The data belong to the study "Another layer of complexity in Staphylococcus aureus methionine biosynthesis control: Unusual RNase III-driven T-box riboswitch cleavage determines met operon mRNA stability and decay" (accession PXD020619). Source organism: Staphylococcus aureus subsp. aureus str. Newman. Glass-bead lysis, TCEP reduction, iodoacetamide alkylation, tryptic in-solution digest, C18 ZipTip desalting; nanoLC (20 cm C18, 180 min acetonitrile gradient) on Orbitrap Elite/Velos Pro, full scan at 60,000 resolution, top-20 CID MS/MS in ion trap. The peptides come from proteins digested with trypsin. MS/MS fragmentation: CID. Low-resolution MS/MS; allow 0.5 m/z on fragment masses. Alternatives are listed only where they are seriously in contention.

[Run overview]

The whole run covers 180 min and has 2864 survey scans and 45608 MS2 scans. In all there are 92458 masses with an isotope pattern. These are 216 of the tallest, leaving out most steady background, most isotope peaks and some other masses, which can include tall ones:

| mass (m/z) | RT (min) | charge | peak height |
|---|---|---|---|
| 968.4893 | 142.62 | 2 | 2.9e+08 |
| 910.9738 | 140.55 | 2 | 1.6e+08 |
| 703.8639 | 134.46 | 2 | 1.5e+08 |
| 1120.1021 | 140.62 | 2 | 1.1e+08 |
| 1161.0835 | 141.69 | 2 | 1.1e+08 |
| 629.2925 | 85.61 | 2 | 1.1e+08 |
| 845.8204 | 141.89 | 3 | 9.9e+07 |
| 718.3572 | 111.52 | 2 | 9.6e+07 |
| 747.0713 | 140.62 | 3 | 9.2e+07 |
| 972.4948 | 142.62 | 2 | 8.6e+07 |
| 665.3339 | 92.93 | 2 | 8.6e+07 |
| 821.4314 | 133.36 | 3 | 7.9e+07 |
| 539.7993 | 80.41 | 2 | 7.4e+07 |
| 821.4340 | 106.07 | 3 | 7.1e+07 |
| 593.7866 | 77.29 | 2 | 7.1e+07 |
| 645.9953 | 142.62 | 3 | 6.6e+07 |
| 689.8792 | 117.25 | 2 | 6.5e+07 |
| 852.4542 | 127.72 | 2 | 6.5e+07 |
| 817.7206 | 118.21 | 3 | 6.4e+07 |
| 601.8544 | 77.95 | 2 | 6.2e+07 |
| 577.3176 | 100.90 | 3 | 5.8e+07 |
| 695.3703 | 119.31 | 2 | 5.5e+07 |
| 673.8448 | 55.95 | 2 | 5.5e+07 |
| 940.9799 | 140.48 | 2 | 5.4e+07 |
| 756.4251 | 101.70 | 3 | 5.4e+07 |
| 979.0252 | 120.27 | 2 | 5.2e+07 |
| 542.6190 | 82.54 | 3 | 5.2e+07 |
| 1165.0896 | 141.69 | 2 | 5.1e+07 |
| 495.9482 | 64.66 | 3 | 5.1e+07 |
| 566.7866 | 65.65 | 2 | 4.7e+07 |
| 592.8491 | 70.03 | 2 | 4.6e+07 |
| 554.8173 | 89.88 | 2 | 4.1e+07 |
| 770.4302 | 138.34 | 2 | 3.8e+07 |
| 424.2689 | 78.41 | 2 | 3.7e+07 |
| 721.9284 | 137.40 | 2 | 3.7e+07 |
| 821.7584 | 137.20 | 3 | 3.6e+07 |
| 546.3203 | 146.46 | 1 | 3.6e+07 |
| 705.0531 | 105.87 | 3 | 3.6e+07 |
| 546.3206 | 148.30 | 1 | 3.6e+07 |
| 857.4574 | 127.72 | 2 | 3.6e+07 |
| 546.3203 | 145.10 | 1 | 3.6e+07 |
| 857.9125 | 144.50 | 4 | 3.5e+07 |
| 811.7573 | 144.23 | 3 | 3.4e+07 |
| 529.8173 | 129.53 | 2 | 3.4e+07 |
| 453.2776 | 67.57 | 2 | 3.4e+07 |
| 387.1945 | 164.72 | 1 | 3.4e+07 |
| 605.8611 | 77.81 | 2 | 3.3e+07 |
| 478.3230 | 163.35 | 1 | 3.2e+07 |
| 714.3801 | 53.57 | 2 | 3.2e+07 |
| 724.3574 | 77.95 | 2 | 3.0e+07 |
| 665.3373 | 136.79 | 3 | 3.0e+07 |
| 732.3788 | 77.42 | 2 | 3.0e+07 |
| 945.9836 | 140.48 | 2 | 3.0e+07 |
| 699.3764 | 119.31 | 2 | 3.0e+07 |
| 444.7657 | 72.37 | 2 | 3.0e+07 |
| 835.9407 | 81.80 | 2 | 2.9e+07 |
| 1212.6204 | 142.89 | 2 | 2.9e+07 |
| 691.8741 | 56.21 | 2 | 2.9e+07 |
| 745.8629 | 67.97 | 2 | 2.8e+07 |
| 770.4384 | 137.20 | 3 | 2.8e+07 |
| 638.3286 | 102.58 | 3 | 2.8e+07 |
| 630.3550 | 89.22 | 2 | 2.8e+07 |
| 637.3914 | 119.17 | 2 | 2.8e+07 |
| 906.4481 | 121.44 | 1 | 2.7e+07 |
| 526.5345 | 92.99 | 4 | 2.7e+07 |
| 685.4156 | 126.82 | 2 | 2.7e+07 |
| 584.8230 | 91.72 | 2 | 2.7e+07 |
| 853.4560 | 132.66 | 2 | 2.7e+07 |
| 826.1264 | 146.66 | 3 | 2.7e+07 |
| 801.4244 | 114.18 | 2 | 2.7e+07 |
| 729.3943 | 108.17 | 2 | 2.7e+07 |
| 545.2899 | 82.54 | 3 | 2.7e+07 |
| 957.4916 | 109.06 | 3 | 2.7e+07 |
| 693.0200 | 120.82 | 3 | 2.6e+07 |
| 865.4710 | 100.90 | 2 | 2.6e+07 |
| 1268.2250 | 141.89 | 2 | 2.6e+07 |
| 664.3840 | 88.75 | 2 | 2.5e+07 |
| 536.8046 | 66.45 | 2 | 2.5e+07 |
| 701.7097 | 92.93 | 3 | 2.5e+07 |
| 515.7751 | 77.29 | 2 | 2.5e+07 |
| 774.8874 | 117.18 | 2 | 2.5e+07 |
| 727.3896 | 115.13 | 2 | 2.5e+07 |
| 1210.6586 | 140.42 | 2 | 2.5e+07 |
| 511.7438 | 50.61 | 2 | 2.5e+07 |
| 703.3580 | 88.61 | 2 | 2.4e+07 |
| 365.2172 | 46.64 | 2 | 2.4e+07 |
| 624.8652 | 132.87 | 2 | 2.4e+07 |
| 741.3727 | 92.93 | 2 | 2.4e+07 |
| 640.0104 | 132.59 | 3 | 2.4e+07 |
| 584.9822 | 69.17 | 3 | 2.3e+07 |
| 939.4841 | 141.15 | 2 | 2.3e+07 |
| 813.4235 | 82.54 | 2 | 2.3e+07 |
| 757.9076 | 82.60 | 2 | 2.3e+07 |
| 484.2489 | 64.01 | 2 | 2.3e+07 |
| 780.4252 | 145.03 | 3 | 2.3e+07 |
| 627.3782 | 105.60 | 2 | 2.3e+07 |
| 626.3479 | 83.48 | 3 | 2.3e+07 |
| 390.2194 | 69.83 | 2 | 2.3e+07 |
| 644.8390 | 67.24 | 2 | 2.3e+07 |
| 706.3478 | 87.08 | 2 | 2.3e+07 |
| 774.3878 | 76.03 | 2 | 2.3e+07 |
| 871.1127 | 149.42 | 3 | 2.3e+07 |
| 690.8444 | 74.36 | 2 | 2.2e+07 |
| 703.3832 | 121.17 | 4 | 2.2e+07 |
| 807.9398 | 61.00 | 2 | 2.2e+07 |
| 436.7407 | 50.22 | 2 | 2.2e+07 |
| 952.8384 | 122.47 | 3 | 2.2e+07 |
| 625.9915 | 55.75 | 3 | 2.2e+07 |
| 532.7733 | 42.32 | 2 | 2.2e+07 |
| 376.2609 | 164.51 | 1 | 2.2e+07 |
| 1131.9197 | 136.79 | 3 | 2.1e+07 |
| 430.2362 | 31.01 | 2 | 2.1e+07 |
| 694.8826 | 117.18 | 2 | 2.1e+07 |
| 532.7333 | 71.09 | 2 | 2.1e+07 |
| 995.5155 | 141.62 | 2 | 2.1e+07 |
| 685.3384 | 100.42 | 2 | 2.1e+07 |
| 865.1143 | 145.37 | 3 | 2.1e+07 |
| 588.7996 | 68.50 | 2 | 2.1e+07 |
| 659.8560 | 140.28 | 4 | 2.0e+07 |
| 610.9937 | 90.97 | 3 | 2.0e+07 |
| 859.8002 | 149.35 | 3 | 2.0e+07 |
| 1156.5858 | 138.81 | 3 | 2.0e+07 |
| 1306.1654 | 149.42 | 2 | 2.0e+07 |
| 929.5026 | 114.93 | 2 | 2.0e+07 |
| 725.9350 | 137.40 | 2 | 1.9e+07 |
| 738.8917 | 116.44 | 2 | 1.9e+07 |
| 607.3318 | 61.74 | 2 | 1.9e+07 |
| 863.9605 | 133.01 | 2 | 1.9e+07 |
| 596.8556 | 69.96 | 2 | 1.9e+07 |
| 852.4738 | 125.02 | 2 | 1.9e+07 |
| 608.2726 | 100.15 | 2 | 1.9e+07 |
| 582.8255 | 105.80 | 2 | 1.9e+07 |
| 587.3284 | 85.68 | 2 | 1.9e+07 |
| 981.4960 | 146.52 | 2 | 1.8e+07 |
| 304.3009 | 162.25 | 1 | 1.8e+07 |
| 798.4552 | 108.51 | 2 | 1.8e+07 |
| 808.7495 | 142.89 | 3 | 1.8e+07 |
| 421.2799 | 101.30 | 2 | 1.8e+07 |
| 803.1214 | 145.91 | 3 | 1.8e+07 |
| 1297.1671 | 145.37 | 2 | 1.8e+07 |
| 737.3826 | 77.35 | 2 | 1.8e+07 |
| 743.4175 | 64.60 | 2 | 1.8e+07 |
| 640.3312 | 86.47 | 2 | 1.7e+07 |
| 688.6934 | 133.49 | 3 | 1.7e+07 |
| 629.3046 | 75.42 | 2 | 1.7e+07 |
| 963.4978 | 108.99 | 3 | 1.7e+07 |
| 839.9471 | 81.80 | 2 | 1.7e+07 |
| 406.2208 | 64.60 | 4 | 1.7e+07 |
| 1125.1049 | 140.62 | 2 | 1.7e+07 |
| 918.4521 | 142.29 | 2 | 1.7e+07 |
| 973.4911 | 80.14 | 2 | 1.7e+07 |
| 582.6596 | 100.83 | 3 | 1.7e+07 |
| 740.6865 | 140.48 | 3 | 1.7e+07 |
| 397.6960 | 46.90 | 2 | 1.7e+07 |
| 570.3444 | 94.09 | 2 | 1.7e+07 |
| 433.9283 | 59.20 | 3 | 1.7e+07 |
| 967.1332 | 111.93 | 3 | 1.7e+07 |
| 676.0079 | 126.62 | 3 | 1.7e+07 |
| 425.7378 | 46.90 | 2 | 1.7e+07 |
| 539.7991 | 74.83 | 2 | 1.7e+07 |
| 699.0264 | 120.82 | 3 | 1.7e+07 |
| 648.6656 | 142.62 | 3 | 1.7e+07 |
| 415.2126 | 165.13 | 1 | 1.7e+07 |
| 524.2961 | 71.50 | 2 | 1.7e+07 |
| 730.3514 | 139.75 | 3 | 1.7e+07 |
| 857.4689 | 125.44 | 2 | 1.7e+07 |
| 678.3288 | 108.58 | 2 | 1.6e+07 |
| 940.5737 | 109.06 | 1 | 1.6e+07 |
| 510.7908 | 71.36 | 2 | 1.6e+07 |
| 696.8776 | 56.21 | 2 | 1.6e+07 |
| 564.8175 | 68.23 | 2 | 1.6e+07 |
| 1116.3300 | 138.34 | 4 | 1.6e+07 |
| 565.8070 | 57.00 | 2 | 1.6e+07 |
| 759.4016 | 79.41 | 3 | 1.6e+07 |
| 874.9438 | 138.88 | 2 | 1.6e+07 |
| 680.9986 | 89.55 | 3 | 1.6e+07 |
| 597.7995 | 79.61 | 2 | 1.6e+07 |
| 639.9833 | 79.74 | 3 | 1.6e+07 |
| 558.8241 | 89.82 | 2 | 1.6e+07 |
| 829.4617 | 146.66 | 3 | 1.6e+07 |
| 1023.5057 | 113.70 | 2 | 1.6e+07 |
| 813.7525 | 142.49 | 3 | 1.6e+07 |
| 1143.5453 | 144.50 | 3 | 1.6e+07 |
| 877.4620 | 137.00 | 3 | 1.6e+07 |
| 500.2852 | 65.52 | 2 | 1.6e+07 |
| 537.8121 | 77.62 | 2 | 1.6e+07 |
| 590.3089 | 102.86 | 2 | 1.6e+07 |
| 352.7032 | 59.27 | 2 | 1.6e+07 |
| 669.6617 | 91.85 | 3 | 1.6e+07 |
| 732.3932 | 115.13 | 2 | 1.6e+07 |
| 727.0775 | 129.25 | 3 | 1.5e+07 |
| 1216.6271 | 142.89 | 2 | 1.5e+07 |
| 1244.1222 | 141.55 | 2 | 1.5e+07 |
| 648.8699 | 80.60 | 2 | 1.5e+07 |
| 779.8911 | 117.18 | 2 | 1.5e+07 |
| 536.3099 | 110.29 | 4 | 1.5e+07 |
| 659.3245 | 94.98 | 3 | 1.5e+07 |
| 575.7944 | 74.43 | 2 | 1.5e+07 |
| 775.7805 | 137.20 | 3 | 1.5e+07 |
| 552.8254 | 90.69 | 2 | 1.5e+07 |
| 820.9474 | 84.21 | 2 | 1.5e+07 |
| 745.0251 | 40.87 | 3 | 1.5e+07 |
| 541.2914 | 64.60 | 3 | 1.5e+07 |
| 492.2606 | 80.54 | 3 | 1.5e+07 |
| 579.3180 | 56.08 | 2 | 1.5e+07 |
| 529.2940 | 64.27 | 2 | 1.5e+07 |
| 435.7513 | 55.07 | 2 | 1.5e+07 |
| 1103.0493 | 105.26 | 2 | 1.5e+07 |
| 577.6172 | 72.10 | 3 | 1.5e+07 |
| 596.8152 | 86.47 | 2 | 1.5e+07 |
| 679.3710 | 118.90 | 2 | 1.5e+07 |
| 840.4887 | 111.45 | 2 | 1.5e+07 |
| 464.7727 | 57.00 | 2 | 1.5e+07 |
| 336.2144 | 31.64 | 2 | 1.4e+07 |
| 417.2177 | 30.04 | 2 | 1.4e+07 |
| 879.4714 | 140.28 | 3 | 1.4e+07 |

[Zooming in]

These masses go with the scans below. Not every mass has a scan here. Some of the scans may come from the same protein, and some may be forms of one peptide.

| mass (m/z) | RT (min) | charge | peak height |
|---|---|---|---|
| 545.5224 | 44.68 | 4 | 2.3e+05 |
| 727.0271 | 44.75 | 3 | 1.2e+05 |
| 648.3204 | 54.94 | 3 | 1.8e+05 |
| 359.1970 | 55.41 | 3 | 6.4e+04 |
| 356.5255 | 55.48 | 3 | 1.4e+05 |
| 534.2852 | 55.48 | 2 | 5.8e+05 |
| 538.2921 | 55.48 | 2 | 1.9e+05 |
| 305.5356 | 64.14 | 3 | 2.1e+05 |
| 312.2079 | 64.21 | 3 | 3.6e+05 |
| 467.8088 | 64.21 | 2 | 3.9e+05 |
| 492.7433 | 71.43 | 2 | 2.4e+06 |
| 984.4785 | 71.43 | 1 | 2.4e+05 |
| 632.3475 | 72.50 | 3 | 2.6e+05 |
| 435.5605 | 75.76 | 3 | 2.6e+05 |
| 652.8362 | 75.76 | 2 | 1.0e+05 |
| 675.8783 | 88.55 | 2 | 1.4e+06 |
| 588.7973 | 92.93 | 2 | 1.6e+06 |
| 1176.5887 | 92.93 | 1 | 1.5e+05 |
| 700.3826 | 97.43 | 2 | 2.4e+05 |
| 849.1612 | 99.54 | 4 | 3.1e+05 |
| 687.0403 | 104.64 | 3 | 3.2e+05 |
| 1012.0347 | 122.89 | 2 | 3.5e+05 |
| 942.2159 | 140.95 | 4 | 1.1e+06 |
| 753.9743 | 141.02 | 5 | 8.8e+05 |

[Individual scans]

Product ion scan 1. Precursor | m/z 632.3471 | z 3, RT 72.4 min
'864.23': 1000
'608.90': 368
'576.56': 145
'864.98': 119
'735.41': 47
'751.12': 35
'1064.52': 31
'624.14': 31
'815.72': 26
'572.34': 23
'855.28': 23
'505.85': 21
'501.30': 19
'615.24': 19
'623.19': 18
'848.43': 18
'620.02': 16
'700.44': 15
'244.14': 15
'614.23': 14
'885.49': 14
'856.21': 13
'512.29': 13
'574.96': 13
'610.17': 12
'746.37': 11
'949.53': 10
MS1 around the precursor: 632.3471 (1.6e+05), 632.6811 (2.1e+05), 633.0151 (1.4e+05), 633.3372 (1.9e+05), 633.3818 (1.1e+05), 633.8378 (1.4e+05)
Peptide call: APPETFIEPNKINTVPK 0.90
Protein: Ribonuclease J 1 (rnj1, Q99V09)
Fragment annotation: 505.85 y9++ | 576.56 y15+++ | 608.90 y16+++ | 751.12 y13++ | 815.72 y14++ | 864.23 y15++ | 885.49 b8+

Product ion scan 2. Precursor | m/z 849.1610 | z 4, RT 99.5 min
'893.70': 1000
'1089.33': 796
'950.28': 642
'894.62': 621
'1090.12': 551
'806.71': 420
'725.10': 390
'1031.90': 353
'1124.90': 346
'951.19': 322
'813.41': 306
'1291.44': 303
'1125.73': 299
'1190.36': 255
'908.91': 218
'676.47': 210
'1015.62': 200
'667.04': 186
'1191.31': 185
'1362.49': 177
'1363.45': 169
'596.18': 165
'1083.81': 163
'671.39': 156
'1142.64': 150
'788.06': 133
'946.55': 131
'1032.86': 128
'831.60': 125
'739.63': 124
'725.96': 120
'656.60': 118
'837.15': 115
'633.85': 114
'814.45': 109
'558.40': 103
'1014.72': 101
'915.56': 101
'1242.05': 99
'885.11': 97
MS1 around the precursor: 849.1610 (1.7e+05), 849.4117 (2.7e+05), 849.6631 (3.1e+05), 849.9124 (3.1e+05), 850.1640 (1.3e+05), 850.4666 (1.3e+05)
Peptide call: KTGATVIGSAEMADYLSSYHGVENVHGMNIGGK 0.90
Protein: UPF0173 metal-dependent hydrolase NWMN_1601 (NWMN_1601, A6QHP1)
Fragment annotation: 558.40 b6+ | 596.18 y17+++ | 633.85 y18+++ | 656.60 y13++ | 667.04 b14++ | 671.39 b7+ | 676.47 y7+ | 725.10 y14++ | 806.71 y15++ | 813.41 y8+ | 814.45 y8+ iso1 | 893.70 y17++ | 950.28 y18++ | 1015.62 b11+ | 1031.90 y19++ | 1089.33 y20++ or y32+++ | 1124.90 y21++ | 1190.36 y22++ | 1242.05 b24++ | 1291.44 b25++ | 1362.49 y26++

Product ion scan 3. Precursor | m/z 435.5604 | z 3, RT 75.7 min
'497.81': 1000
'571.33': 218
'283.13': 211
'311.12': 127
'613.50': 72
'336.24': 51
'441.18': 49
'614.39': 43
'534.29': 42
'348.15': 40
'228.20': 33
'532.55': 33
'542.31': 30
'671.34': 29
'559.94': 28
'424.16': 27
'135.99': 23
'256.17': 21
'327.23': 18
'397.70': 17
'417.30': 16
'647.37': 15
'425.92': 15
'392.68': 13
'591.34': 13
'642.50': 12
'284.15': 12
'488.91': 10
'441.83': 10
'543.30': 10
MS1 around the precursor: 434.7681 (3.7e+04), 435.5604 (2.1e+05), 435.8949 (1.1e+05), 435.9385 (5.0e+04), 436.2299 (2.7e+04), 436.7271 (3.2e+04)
Peptide call: YFLPIHGEYR[+10.0083] 0.99
Protein: Ribonuclease J 1 (rnj1, Q99V09)
Fragment annotation: 283.13 a2+ | 311.12 b2+ | 336.24 y5++ | 348.15 y2+ | 424.16 b3+ | 441.18 y7++ | 497.81 y8++ | 534.29 y4+ | 571.33 y9++ | 671.34 y5+

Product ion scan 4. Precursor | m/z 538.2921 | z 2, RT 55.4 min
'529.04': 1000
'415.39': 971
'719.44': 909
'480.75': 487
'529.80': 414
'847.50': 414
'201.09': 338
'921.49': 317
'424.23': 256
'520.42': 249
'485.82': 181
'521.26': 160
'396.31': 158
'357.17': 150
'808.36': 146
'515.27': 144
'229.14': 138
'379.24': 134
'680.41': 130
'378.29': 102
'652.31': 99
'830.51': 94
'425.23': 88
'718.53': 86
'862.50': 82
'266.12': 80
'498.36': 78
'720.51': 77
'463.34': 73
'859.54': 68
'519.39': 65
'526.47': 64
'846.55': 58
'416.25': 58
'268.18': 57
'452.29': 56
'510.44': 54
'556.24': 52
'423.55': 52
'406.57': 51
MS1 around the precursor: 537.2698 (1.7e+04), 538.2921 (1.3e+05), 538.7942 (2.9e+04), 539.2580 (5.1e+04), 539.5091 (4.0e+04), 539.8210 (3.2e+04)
Peptide call: DIQWHQIK[+8.0142] 0.99
Protein: Ribonuclease J 1 (rnj1, Q99V09)
Fragment annotation: 201.09 a2+ | 229.14 b2+ | 268.18 y2+ | 357.17 b3+ | 378.29 y3-H2O+ | 379.24 y3-NH3+ | 396.31 y3+ | 424.23 y6++ | 480.75 y7++ | 515.27 a4+ or y4-H2O+ | 529.04 precursor-H2O++ | 652.31 a5+ | 680.41 b5+ | 719.44 y5+ | 720.51 y5+ iso1 | 808.36 b6+ | 830.51 y6-NH3+ | 847.50 y6+ | 921.49 b7+

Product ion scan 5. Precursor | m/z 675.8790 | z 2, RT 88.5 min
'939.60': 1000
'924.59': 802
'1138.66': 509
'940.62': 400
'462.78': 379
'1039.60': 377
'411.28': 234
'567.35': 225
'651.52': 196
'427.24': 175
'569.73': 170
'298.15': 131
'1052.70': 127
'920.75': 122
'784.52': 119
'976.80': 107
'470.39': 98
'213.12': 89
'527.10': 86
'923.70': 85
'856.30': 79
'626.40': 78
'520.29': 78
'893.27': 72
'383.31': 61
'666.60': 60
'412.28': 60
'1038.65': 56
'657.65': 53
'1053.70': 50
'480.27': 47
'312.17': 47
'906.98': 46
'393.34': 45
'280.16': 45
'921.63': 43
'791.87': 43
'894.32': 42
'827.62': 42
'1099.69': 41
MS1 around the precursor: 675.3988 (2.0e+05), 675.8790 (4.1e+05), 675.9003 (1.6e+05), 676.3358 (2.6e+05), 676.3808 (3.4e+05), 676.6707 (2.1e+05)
Peptide call: VIVDPFISNNPK[+8.0142] 0.99
Protein: UPF0173 metal-dependent hydrolase NWMN_1601 (NWMN_1601, A6QHP1)
Fragment annotation: 213.12 b2+ | 312.17 b3+ | 427.24 b4+ | 462.78 y8++ | 480.27 y4+ | 520.29 y9++ | 567.35 y5+ | 569.73 y10++ | 626.40 y11++ | 784.52 b7+ | 827.62 y7+ | 924.59 y8+ | 1039.60 y9+ | 1099.69 b10+ | 1138.66 y10+

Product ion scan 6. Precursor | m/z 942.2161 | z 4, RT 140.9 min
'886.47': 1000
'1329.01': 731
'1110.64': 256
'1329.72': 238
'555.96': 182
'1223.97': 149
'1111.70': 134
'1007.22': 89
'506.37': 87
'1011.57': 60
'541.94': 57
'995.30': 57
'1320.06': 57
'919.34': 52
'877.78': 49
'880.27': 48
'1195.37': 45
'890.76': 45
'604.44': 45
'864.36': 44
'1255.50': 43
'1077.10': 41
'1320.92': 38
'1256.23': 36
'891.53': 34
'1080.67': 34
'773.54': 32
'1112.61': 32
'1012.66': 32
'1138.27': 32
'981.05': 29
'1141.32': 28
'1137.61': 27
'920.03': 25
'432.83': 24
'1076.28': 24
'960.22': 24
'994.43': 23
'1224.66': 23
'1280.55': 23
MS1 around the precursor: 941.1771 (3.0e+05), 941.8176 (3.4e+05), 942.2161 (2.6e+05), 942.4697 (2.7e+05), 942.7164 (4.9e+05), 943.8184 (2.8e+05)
Peptide call: RHPVDVC[+57.0215]FVPIGDNFTMGIDDASYAINEFIKPK 0.90
Protein: UPF0173 metal-dependent hydrolase NWMN_1601 (NWMN_1601, A6QHP1)
Fragment annotation: 432.83 b7++ | 506.37 b8++ | 555.96 b9++ | 604.44 b10++ | 864.36 b7+ | 886.47 y24+++ | 994.43 b8-NH3+ | 1007.22 y18++ | 1011.57 b8+ | 1012.66 b8+ iso1 | 1080.67 y19++ | 1110.64 b9+ | 1111.70 b9+ iso1 | 1137.61 y20++ | 1195.37 y21++ | 1223.97 y22++ | 1329.01 y24++

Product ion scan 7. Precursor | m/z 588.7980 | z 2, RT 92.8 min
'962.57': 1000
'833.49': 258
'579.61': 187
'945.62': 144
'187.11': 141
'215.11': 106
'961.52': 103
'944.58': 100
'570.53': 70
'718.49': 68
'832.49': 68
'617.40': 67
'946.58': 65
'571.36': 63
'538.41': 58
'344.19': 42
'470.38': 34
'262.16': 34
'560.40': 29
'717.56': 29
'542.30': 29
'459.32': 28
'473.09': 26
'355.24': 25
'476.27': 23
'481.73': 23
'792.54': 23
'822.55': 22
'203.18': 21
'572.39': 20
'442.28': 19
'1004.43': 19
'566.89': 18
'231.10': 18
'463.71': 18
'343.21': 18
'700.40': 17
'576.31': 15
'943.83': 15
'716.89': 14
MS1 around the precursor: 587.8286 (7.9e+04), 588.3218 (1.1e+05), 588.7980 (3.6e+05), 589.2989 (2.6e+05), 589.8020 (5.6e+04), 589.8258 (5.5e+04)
Peptide call: TLEDTFDSIK[+8.0142] 0.99
Protein: L-lactate dehydrogenase 2 (ldh2, A6QK89)
Fragment annotation: 187.11 a2+ | 215.11 b2+ | 344.19 b3+ | 355.24 y3+ | 459.32 b4+ | 470.38 y4+ | 481.73 y8++ | 538.41 y9++ | 542.30 b5-H2O+ | 560.40 b5+ | 579.61 precursor-H2O++ | 617.40 y5+ | 718.49 y6+ | 822.55 b7+ | 833.49 y7+ | 944.58 y8-H2O+ | 945.62 y8-NH3+ | 946.58 y8-NH3+ iso1 | 962.57 y8+

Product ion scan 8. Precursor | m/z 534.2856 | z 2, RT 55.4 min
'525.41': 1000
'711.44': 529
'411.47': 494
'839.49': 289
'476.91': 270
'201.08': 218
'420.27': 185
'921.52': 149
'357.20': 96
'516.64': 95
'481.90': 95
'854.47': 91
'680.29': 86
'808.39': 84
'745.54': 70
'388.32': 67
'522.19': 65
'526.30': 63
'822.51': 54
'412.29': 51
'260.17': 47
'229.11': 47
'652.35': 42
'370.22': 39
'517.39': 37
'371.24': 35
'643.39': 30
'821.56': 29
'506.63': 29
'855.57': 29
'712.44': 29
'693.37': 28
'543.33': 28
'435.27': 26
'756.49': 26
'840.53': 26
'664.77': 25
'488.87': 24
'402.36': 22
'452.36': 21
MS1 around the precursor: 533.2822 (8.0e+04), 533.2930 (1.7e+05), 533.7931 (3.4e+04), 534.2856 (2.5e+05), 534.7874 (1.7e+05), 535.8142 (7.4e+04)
Against scan 4, this peptide measures about 8.01 Da lighter. The peaks in common include scan 4's b2+, b3+, b5+, b6+ and b7+. Moved by the same mass, divided by the ion's charge: that scan's y2+ to 260.17, y3+ to 388.32, y5+ to 711.44, y6+ to 839.49, y6++ to 420.27.
Peptide call: DIQWHQIK 0.99
Protein: Ribonuclease J 1 (rnj1, Q99V09)
Fragment annotation: 201.08 a2+ | 229.11 b2+ | 260.17 y2+ | 357.20 b3+ | 370.22 y3-H2O+ | 388.32 y3+ | 420.27 y6++ | 476.91 y7++ | 543.33 b4+ | 652.35 a5+ | 680.29 b5+ | 693.37 y5-H2O+ | 711.44 y5+ | 712.44 y5+ iso1 | 808.39 b6+ | 821.56 y6-H2O+ | 822.51 y6-NH3+ | 839.49 y6+ | 840.53 y6+ iso1 | 921.52 b7+

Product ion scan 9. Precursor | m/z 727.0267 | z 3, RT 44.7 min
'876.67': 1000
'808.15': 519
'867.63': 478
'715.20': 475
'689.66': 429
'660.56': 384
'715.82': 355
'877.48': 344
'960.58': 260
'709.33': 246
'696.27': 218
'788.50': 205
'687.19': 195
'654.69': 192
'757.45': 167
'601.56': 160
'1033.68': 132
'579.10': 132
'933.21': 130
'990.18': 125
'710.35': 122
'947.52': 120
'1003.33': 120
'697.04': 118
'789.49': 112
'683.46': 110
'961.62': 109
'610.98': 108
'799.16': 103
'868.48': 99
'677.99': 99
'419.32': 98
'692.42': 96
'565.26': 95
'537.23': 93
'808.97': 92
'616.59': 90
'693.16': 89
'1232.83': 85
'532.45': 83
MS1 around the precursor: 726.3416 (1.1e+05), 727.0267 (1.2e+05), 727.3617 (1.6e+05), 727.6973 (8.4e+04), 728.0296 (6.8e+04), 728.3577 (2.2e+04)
Peptide call: ISNIHTSGHGSQGDQQLMLR 0.99
Protein: Ribonuclease J 1 (rnj1, Q99V09)
Fragment annotation: 419.32 y3+ | 532.45 y4+ | 565.26 b5+ | 601.56 b12-H2O++ | 660.56 y5+ | 689.66 y19+++ | 696.27 b14++ | 757.45 y14++ | 788.50 y6+ | 789.49 y6+ iso1 | 799.16 y15-H2O++ | 808.15 y15++ | 867.63 y16-H2O++ | 876.67 y16++ | 933.21 y17++ | 947.52 b9+ | 960.58 y8+ | 961.62 y8+ iso1 | 990.18 y18++ | 1003.33 b19++ | 1033.68 y19++ | 1232.83 y11+

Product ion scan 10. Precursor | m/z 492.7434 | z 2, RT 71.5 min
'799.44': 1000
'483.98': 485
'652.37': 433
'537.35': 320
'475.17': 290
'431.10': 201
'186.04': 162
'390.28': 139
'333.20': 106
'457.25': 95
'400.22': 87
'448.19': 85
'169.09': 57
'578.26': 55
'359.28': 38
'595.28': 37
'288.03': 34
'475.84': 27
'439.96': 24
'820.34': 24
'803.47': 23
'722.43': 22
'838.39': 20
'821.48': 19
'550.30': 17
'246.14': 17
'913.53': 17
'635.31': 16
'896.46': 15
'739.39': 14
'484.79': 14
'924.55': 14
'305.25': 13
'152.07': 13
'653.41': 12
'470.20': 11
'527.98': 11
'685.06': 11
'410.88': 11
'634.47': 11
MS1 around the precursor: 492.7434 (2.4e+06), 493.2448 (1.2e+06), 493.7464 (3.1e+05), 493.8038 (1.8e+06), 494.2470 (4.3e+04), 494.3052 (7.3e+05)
Peptide call: ANFDFGSVK 0.99
Protein: UPF0173 metal-dependent hydrolase NWMN_1601 (NWMN_1601, A6QHP1)
Fragment annotation: 169.09 b2-NH3+ | 186.04 b2+ | 305.25 a3+ | 333.20 b3+ or y3+ | 390.28 y4+ | 400.22 y7++ | 431.10 b4-NH3+ | 448.19 b4+ | 457.25 y8++ | 483.98 precursor-H2O++ | 537.35 y5+ | 578.26 b5-NH3+ | 595.28 b5+ | 652.37 y6+ | 653.41 y6+ iso1 | 722.43 b7-NH3+ | 799.44 y7+ | 820.34 b8-H2O+ | 838.39 b8+

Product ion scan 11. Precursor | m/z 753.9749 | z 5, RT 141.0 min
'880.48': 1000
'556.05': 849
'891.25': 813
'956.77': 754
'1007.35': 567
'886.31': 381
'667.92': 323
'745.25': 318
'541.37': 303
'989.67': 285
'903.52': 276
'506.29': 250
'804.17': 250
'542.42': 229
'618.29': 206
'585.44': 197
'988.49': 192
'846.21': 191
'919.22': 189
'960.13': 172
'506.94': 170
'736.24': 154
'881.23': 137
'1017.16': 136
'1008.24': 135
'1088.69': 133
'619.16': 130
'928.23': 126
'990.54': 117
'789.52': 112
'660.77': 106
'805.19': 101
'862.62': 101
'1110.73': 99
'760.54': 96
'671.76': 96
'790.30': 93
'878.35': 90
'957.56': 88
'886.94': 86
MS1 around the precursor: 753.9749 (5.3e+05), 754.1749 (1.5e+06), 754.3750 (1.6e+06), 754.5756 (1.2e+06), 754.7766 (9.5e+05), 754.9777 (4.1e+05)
The same neutral mass as scan 6, in a different charge state and at about the same time. Recurring here: scan 6's b8++, b9+, b9++, y18++ and y24+++.
Peptide call: RHPVDVC[+57.0215]FVPIGDNFTMGIDDASYAINEFIKPK 0.90
Protein: UPF0173 metal-dependent hydrolase NWMN_1601 (NWMN_1601, A6QHP1)
Fragment annotation: 506.29 b8++ | 556.05 b9++ | 660.77 b11++ | 804.17 b14++ | 862.62 y15++ | 886.31 y24+++ | 891.25 y16++ | 928.23 b16++ | 956.77 y17++ | 988.49 y8+ | 1007.35 y18++ | 1110.73 b9+

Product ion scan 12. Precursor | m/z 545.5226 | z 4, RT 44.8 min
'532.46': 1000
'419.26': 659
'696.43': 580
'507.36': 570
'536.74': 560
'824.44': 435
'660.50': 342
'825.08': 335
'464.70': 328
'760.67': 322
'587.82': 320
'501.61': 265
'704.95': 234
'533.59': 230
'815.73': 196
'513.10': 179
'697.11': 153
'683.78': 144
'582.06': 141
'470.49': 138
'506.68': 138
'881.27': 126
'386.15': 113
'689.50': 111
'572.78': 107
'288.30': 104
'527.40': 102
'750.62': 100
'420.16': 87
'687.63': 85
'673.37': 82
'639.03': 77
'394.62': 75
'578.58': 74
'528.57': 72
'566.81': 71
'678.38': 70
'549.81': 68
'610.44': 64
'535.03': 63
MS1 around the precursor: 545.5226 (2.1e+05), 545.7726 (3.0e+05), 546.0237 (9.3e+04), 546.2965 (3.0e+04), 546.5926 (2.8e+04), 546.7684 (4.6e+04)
Same neutral mass as scan 9, in a different charge state and at about the same time. The peaks in common include that scan's b14++, y3+, y4+, y5+ and y19+++.
Peptide call: ISNIHTSGHGSQGDQQLMLR 0.90
Protein: Ribonuclease J 1 (rnj1, Q99V09)
Fragment annotation: 288.30 y2+ | 419.26 y3+ | 420.16 y3+ iso1 | 464.70 b14+++ | 507.36 b15+++ | 532.46 y4+ | 533.59 y4+ iso1 | 610.44 b12++ | 639.03 b13++ | 660.50 y5+ | 687.63 b14-H2O++ | 689.50 y19+++ | 696.43 b14++ | 704.95 y13-H2O++ | 760.67 b15++ | 815.73 b16-H2O++ | 824.44 b16++ | 881.27 b17++

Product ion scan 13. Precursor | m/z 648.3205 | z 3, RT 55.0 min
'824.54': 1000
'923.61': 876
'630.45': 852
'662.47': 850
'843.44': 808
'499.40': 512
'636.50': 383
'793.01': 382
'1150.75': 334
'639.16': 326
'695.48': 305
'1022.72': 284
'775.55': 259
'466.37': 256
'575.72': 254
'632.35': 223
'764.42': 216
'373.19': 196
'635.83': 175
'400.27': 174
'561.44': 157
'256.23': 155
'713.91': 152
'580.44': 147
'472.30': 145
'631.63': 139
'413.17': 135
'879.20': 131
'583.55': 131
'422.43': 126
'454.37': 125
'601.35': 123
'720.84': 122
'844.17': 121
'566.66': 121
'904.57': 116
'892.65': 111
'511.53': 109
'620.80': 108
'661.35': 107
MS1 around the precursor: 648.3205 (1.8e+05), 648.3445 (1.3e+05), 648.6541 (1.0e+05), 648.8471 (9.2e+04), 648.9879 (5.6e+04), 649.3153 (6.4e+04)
Peptide call: EQTGSEAK[+8.0142]AEEIYVNTR[+10.0083] 0.99
Protein: L-lactate dehydrogenase 2 (ldh2, A6QK89)
Fragment annotation: 400.27 y3+ | 499.40 y4+ | 511.53 b10-H2O++ | 620.80 y10++ | 632.35 b6+ | 662.47 y5+ | 713.91 b13-H2O++ | 720.84 y12++ | 764.42 y13++ | 775.55 y6+ | 793.01 y14++ | 843.44 y15++ | 904.57 y7+

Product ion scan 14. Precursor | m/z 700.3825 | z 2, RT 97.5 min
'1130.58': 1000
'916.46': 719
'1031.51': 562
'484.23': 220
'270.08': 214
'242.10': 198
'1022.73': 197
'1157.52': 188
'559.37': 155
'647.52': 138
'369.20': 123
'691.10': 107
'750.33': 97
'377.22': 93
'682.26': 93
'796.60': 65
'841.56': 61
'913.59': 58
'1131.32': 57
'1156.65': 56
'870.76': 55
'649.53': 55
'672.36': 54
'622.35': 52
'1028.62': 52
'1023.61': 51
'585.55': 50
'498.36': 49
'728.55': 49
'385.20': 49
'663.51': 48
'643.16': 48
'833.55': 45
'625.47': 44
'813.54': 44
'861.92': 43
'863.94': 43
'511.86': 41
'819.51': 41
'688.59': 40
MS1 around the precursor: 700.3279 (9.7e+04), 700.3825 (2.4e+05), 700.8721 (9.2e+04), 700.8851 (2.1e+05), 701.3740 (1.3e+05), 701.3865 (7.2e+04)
Peptide call: [+57.0215]-VIVDPFISNNPK 0.80; or none of these 0.20
Protein: UPF0173 metal-dependent hydrolase NWMN_1601 (NWMN_1601, A6QHP1), if the peptide is right
Fragment annotation: 242.10 a2+ | 270.08 b2+ | 369.20 b3+ | 484.23 b4+ | 559.37 y5+ | 622.35 y11++ | 672.36 y6+ | 691.10 precursor-H2O++ | 813.54 a7+ | 819.51 y7+ | 841.56 b7+ | 916.46 y8+ | 1031.51 y9+ | 1130.58 y10+ | 1156.65 b10+

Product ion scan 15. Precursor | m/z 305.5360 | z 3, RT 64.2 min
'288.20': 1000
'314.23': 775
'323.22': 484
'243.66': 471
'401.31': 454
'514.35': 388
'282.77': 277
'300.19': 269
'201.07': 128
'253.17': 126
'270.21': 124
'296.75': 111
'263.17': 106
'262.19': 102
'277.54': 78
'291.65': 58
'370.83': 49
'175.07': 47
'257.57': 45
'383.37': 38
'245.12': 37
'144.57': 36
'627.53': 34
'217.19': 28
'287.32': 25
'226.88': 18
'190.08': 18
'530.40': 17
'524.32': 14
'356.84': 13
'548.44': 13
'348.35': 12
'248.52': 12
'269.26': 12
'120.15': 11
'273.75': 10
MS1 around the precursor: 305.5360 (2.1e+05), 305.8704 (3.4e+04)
Peptide call: LRPFLLR 0.99
Protein: Uncharacterized protein (NWMN_0807, A0A0H3K7R0)
Fragment annotation: 120.15 imm. F | 144.57 y2++ | 175.07 y1+ | 201.07 y3++ | 253.17 b2-NH3+ | 257.57 b4++ | 270.21 b2+ | 288.20 y2+ | 314.23 b5++ | 323.22 y5++ | 370.83 b6++ | 383.37 y3-H2O+ | 401.31 y3+ | 514.35 b4+ | 627.53 b5+

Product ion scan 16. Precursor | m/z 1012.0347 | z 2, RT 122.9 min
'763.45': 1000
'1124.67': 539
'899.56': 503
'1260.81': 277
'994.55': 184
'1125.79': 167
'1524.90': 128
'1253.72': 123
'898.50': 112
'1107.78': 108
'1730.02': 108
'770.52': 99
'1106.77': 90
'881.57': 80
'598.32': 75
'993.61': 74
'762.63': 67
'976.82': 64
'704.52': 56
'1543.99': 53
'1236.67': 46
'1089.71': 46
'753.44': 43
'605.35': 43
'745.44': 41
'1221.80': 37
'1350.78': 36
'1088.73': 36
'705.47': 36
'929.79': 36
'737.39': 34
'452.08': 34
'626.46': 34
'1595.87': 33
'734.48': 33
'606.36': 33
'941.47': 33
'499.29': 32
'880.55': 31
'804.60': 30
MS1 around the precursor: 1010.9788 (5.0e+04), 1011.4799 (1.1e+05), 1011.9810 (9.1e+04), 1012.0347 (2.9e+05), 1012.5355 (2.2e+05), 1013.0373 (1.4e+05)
Peptide call: DAVNVGDVQILK[+8.0142]PGESVQF 0.99
Protein: UPF0173 metal-dependent hydrolase NWMN_1601 (NWMN_1601, A6QHP1)
Fragment annotation: 499.29 b5+ | 734.48 y13++ | 745.44 y7-H2O+ | 753.44 b8-NH3+ | 763.45 y7+ | 770.52 b8+ | 880.55 b9-H2O+ | 898.50 b9+ | 899.56 y8+ | 993.61 b10-H2O+ | 994.55 b10-NH3+ | 1106.77 b11-H2O+ | 1107.78 y10-H2O+ or b11-NH3+ | 1124.67 b11+ | 1236.67 y11-NH3+ | 1253.72 y11+ | 1260.81 b12+ | 1524.90 y14+ | 1543.99 b15+ | 1730.02 b17+

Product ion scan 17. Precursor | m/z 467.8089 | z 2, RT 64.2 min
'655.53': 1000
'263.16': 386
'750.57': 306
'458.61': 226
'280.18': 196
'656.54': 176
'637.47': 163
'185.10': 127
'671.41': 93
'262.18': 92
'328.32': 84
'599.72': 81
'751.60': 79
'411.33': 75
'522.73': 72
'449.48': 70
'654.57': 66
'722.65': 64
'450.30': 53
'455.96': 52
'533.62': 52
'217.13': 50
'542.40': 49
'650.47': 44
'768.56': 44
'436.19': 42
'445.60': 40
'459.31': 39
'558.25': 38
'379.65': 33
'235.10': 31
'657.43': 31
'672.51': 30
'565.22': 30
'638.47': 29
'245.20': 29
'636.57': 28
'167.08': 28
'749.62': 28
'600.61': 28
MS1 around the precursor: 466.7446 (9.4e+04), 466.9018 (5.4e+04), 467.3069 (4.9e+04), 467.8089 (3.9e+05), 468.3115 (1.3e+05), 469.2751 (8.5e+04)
Peptide call: LR[+10.0083]PFLLR[+10.0083] 0.99
Protein: Uncharacterized protein (NWMN_0807, A0A0H3K7R0)
Fragment annotation: 167.08 y1-H2O+ | 185.10 y1+ | 262.18 b2-H2O+ | 263.16 b2-NH3+ or b4++ | 280.18 b2+ | 328.32 y5++ | 411.33 y3+ | 458.61 precursor-H2O++ | 637.47 b5+ | 655.53 y5+ | 656.54 y5+ iso1 | 750.57 b6+ | 751.60 b6+ iso1

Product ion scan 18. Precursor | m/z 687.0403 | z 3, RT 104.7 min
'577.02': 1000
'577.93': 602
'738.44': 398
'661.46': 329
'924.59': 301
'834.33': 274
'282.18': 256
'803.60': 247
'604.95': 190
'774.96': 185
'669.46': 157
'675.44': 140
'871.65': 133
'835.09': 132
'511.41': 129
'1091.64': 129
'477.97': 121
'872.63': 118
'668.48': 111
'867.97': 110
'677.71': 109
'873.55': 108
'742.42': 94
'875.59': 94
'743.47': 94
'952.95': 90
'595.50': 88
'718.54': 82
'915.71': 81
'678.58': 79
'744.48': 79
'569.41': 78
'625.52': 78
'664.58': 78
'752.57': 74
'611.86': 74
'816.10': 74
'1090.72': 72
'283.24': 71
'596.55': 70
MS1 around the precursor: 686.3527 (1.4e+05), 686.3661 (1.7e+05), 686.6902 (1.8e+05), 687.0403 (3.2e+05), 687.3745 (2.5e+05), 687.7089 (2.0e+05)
Peptide call: QLHPNEVGVYALGGLGEIGK[+8.0142] 0.99
Protein: Ribonuclease J 1 (rnj1, Q99V09)
Fragment annotation: 511.41 y5+ | 569.41 b10++ | 604.95 b11++ | 661.46 b12++ | 664.58 y7-NH3+ | 718.54 b14++ | 738.44 y8+ | 774.96 b15++ | 803.60 b16++ | 867.97 b17++ | 875.59 b8+ | 915.71 b18-H2O++ | 924.59 b18++ | 952.95 b19++

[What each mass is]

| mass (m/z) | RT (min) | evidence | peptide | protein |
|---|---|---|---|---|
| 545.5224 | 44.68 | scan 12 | ISNIHTSGHGSQGDQQLMLR | rnj1 |
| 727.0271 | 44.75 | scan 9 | ISNIHTSGHGSQGDQQLMLR | rnj1 |
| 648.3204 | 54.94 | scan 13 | EQTGSEAK[+8.0142]AEEIYVNTR[+10.0083] | ldh2 |
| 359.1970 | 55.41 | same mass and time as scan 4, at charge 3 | DIQWHQIK[+8.0142] | rnj1 |
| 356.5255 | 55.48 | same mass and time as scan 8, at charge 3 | DIQWHQIK | rnj1 |
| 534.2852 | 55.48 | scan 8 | DIQWHQIK | rnj1 |
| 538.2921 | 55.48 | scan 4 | DIQWHQIK[+8.0142] | rnj1 |
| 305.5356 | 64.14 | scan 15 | LRPFLLR | Uncharacterized protein (A0A0H3K7R0) |
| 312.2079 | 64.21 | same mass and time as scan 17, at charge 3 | LR[+10.0083]PFLLR[+10.0083] | Uncharacterized protein (A0A0H3K7R0) |
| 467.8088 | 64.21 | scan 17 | LR[+10.0083]PFLLR[+10.0083] | Uncharacterized protein (A0A0H3K7R0) |
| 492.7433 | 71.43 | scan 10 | ANFDFGSVK | NWMN_1601 |
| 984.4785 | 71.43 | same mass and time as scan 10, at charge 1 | ANFDFGSVK | NWMN_1601 |
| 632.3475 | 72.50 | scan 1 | APPETFIEPNKINTVPK | rnj1 |
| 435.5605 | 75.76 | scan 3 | YFLPIHGEYR[+10.0083] | rnj1 |
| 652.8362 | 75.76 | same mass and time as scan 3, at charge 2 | YFLPIHGEYR[+10.0083] | rnj1 |
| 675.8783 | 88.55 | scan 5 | VIVDPFISNNPK[+8.0142] | NWMN_1601 |
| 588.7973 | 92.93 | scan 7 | TLEDTFDSIK[+8.0142] | ldh2 |
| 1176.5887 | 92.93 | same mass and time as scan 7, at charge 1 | TLEDTFDSIK[+8.0142] | ldh2 |
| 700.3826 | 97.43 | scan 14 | [+57.0215]-VIVDPFISNNPK (uncertain) | NWMN_1601, if the peptide is right |
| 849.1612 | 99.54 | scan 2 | KTGATVIGSAEMADYLSSYHGVENVHGMNIGGK | NWMN_1601 |
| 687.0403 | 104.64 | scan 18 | QLHPNEVGVYALGGLGEIGK[+8.0142] | rnj1 |
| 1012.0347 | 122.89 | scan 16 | DAVNVGDVQILK[+8.0142]PGESVQF | NWMN_1601 |
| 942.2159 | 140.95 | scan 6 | RHPVDVC[+57.0215]FVPIGDNFTMGIDDASYAINEFIKPK | NWMN_1601 |
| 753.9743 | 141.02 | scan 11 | RHPVDVC[+57.0215]FVPIGDNFTMGIDDASYAINEFIKPK | NWMN_1601 |

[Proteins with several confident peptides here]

- Scans 1, 3, 4, 8, 9, 12 and 18: 5 peptides of Ribonuclease J 1 (rnj1, Q99V09). These scans cover residues 3-22, 274-290, 360-379, 385-394 and 521-528 of its 565 residues.
- Scans 2, 5, 6, 10, 11 and 16: 5 peptides of UPF0173 metal-dependent hydrolase NWMN_1601 (NWMN_1601, A6QHP1). These scans cover residues 20-31, 63-104, 157-189 and 211-229 of its 229 residues. Scan 14 may belong here too.
- Scans 7 and 13: 2 peptides of L-lactate dehydrogenase 2 (ldh2, A6QK89). These scans cover residues 202-218 and 305-314 of its 319 residues.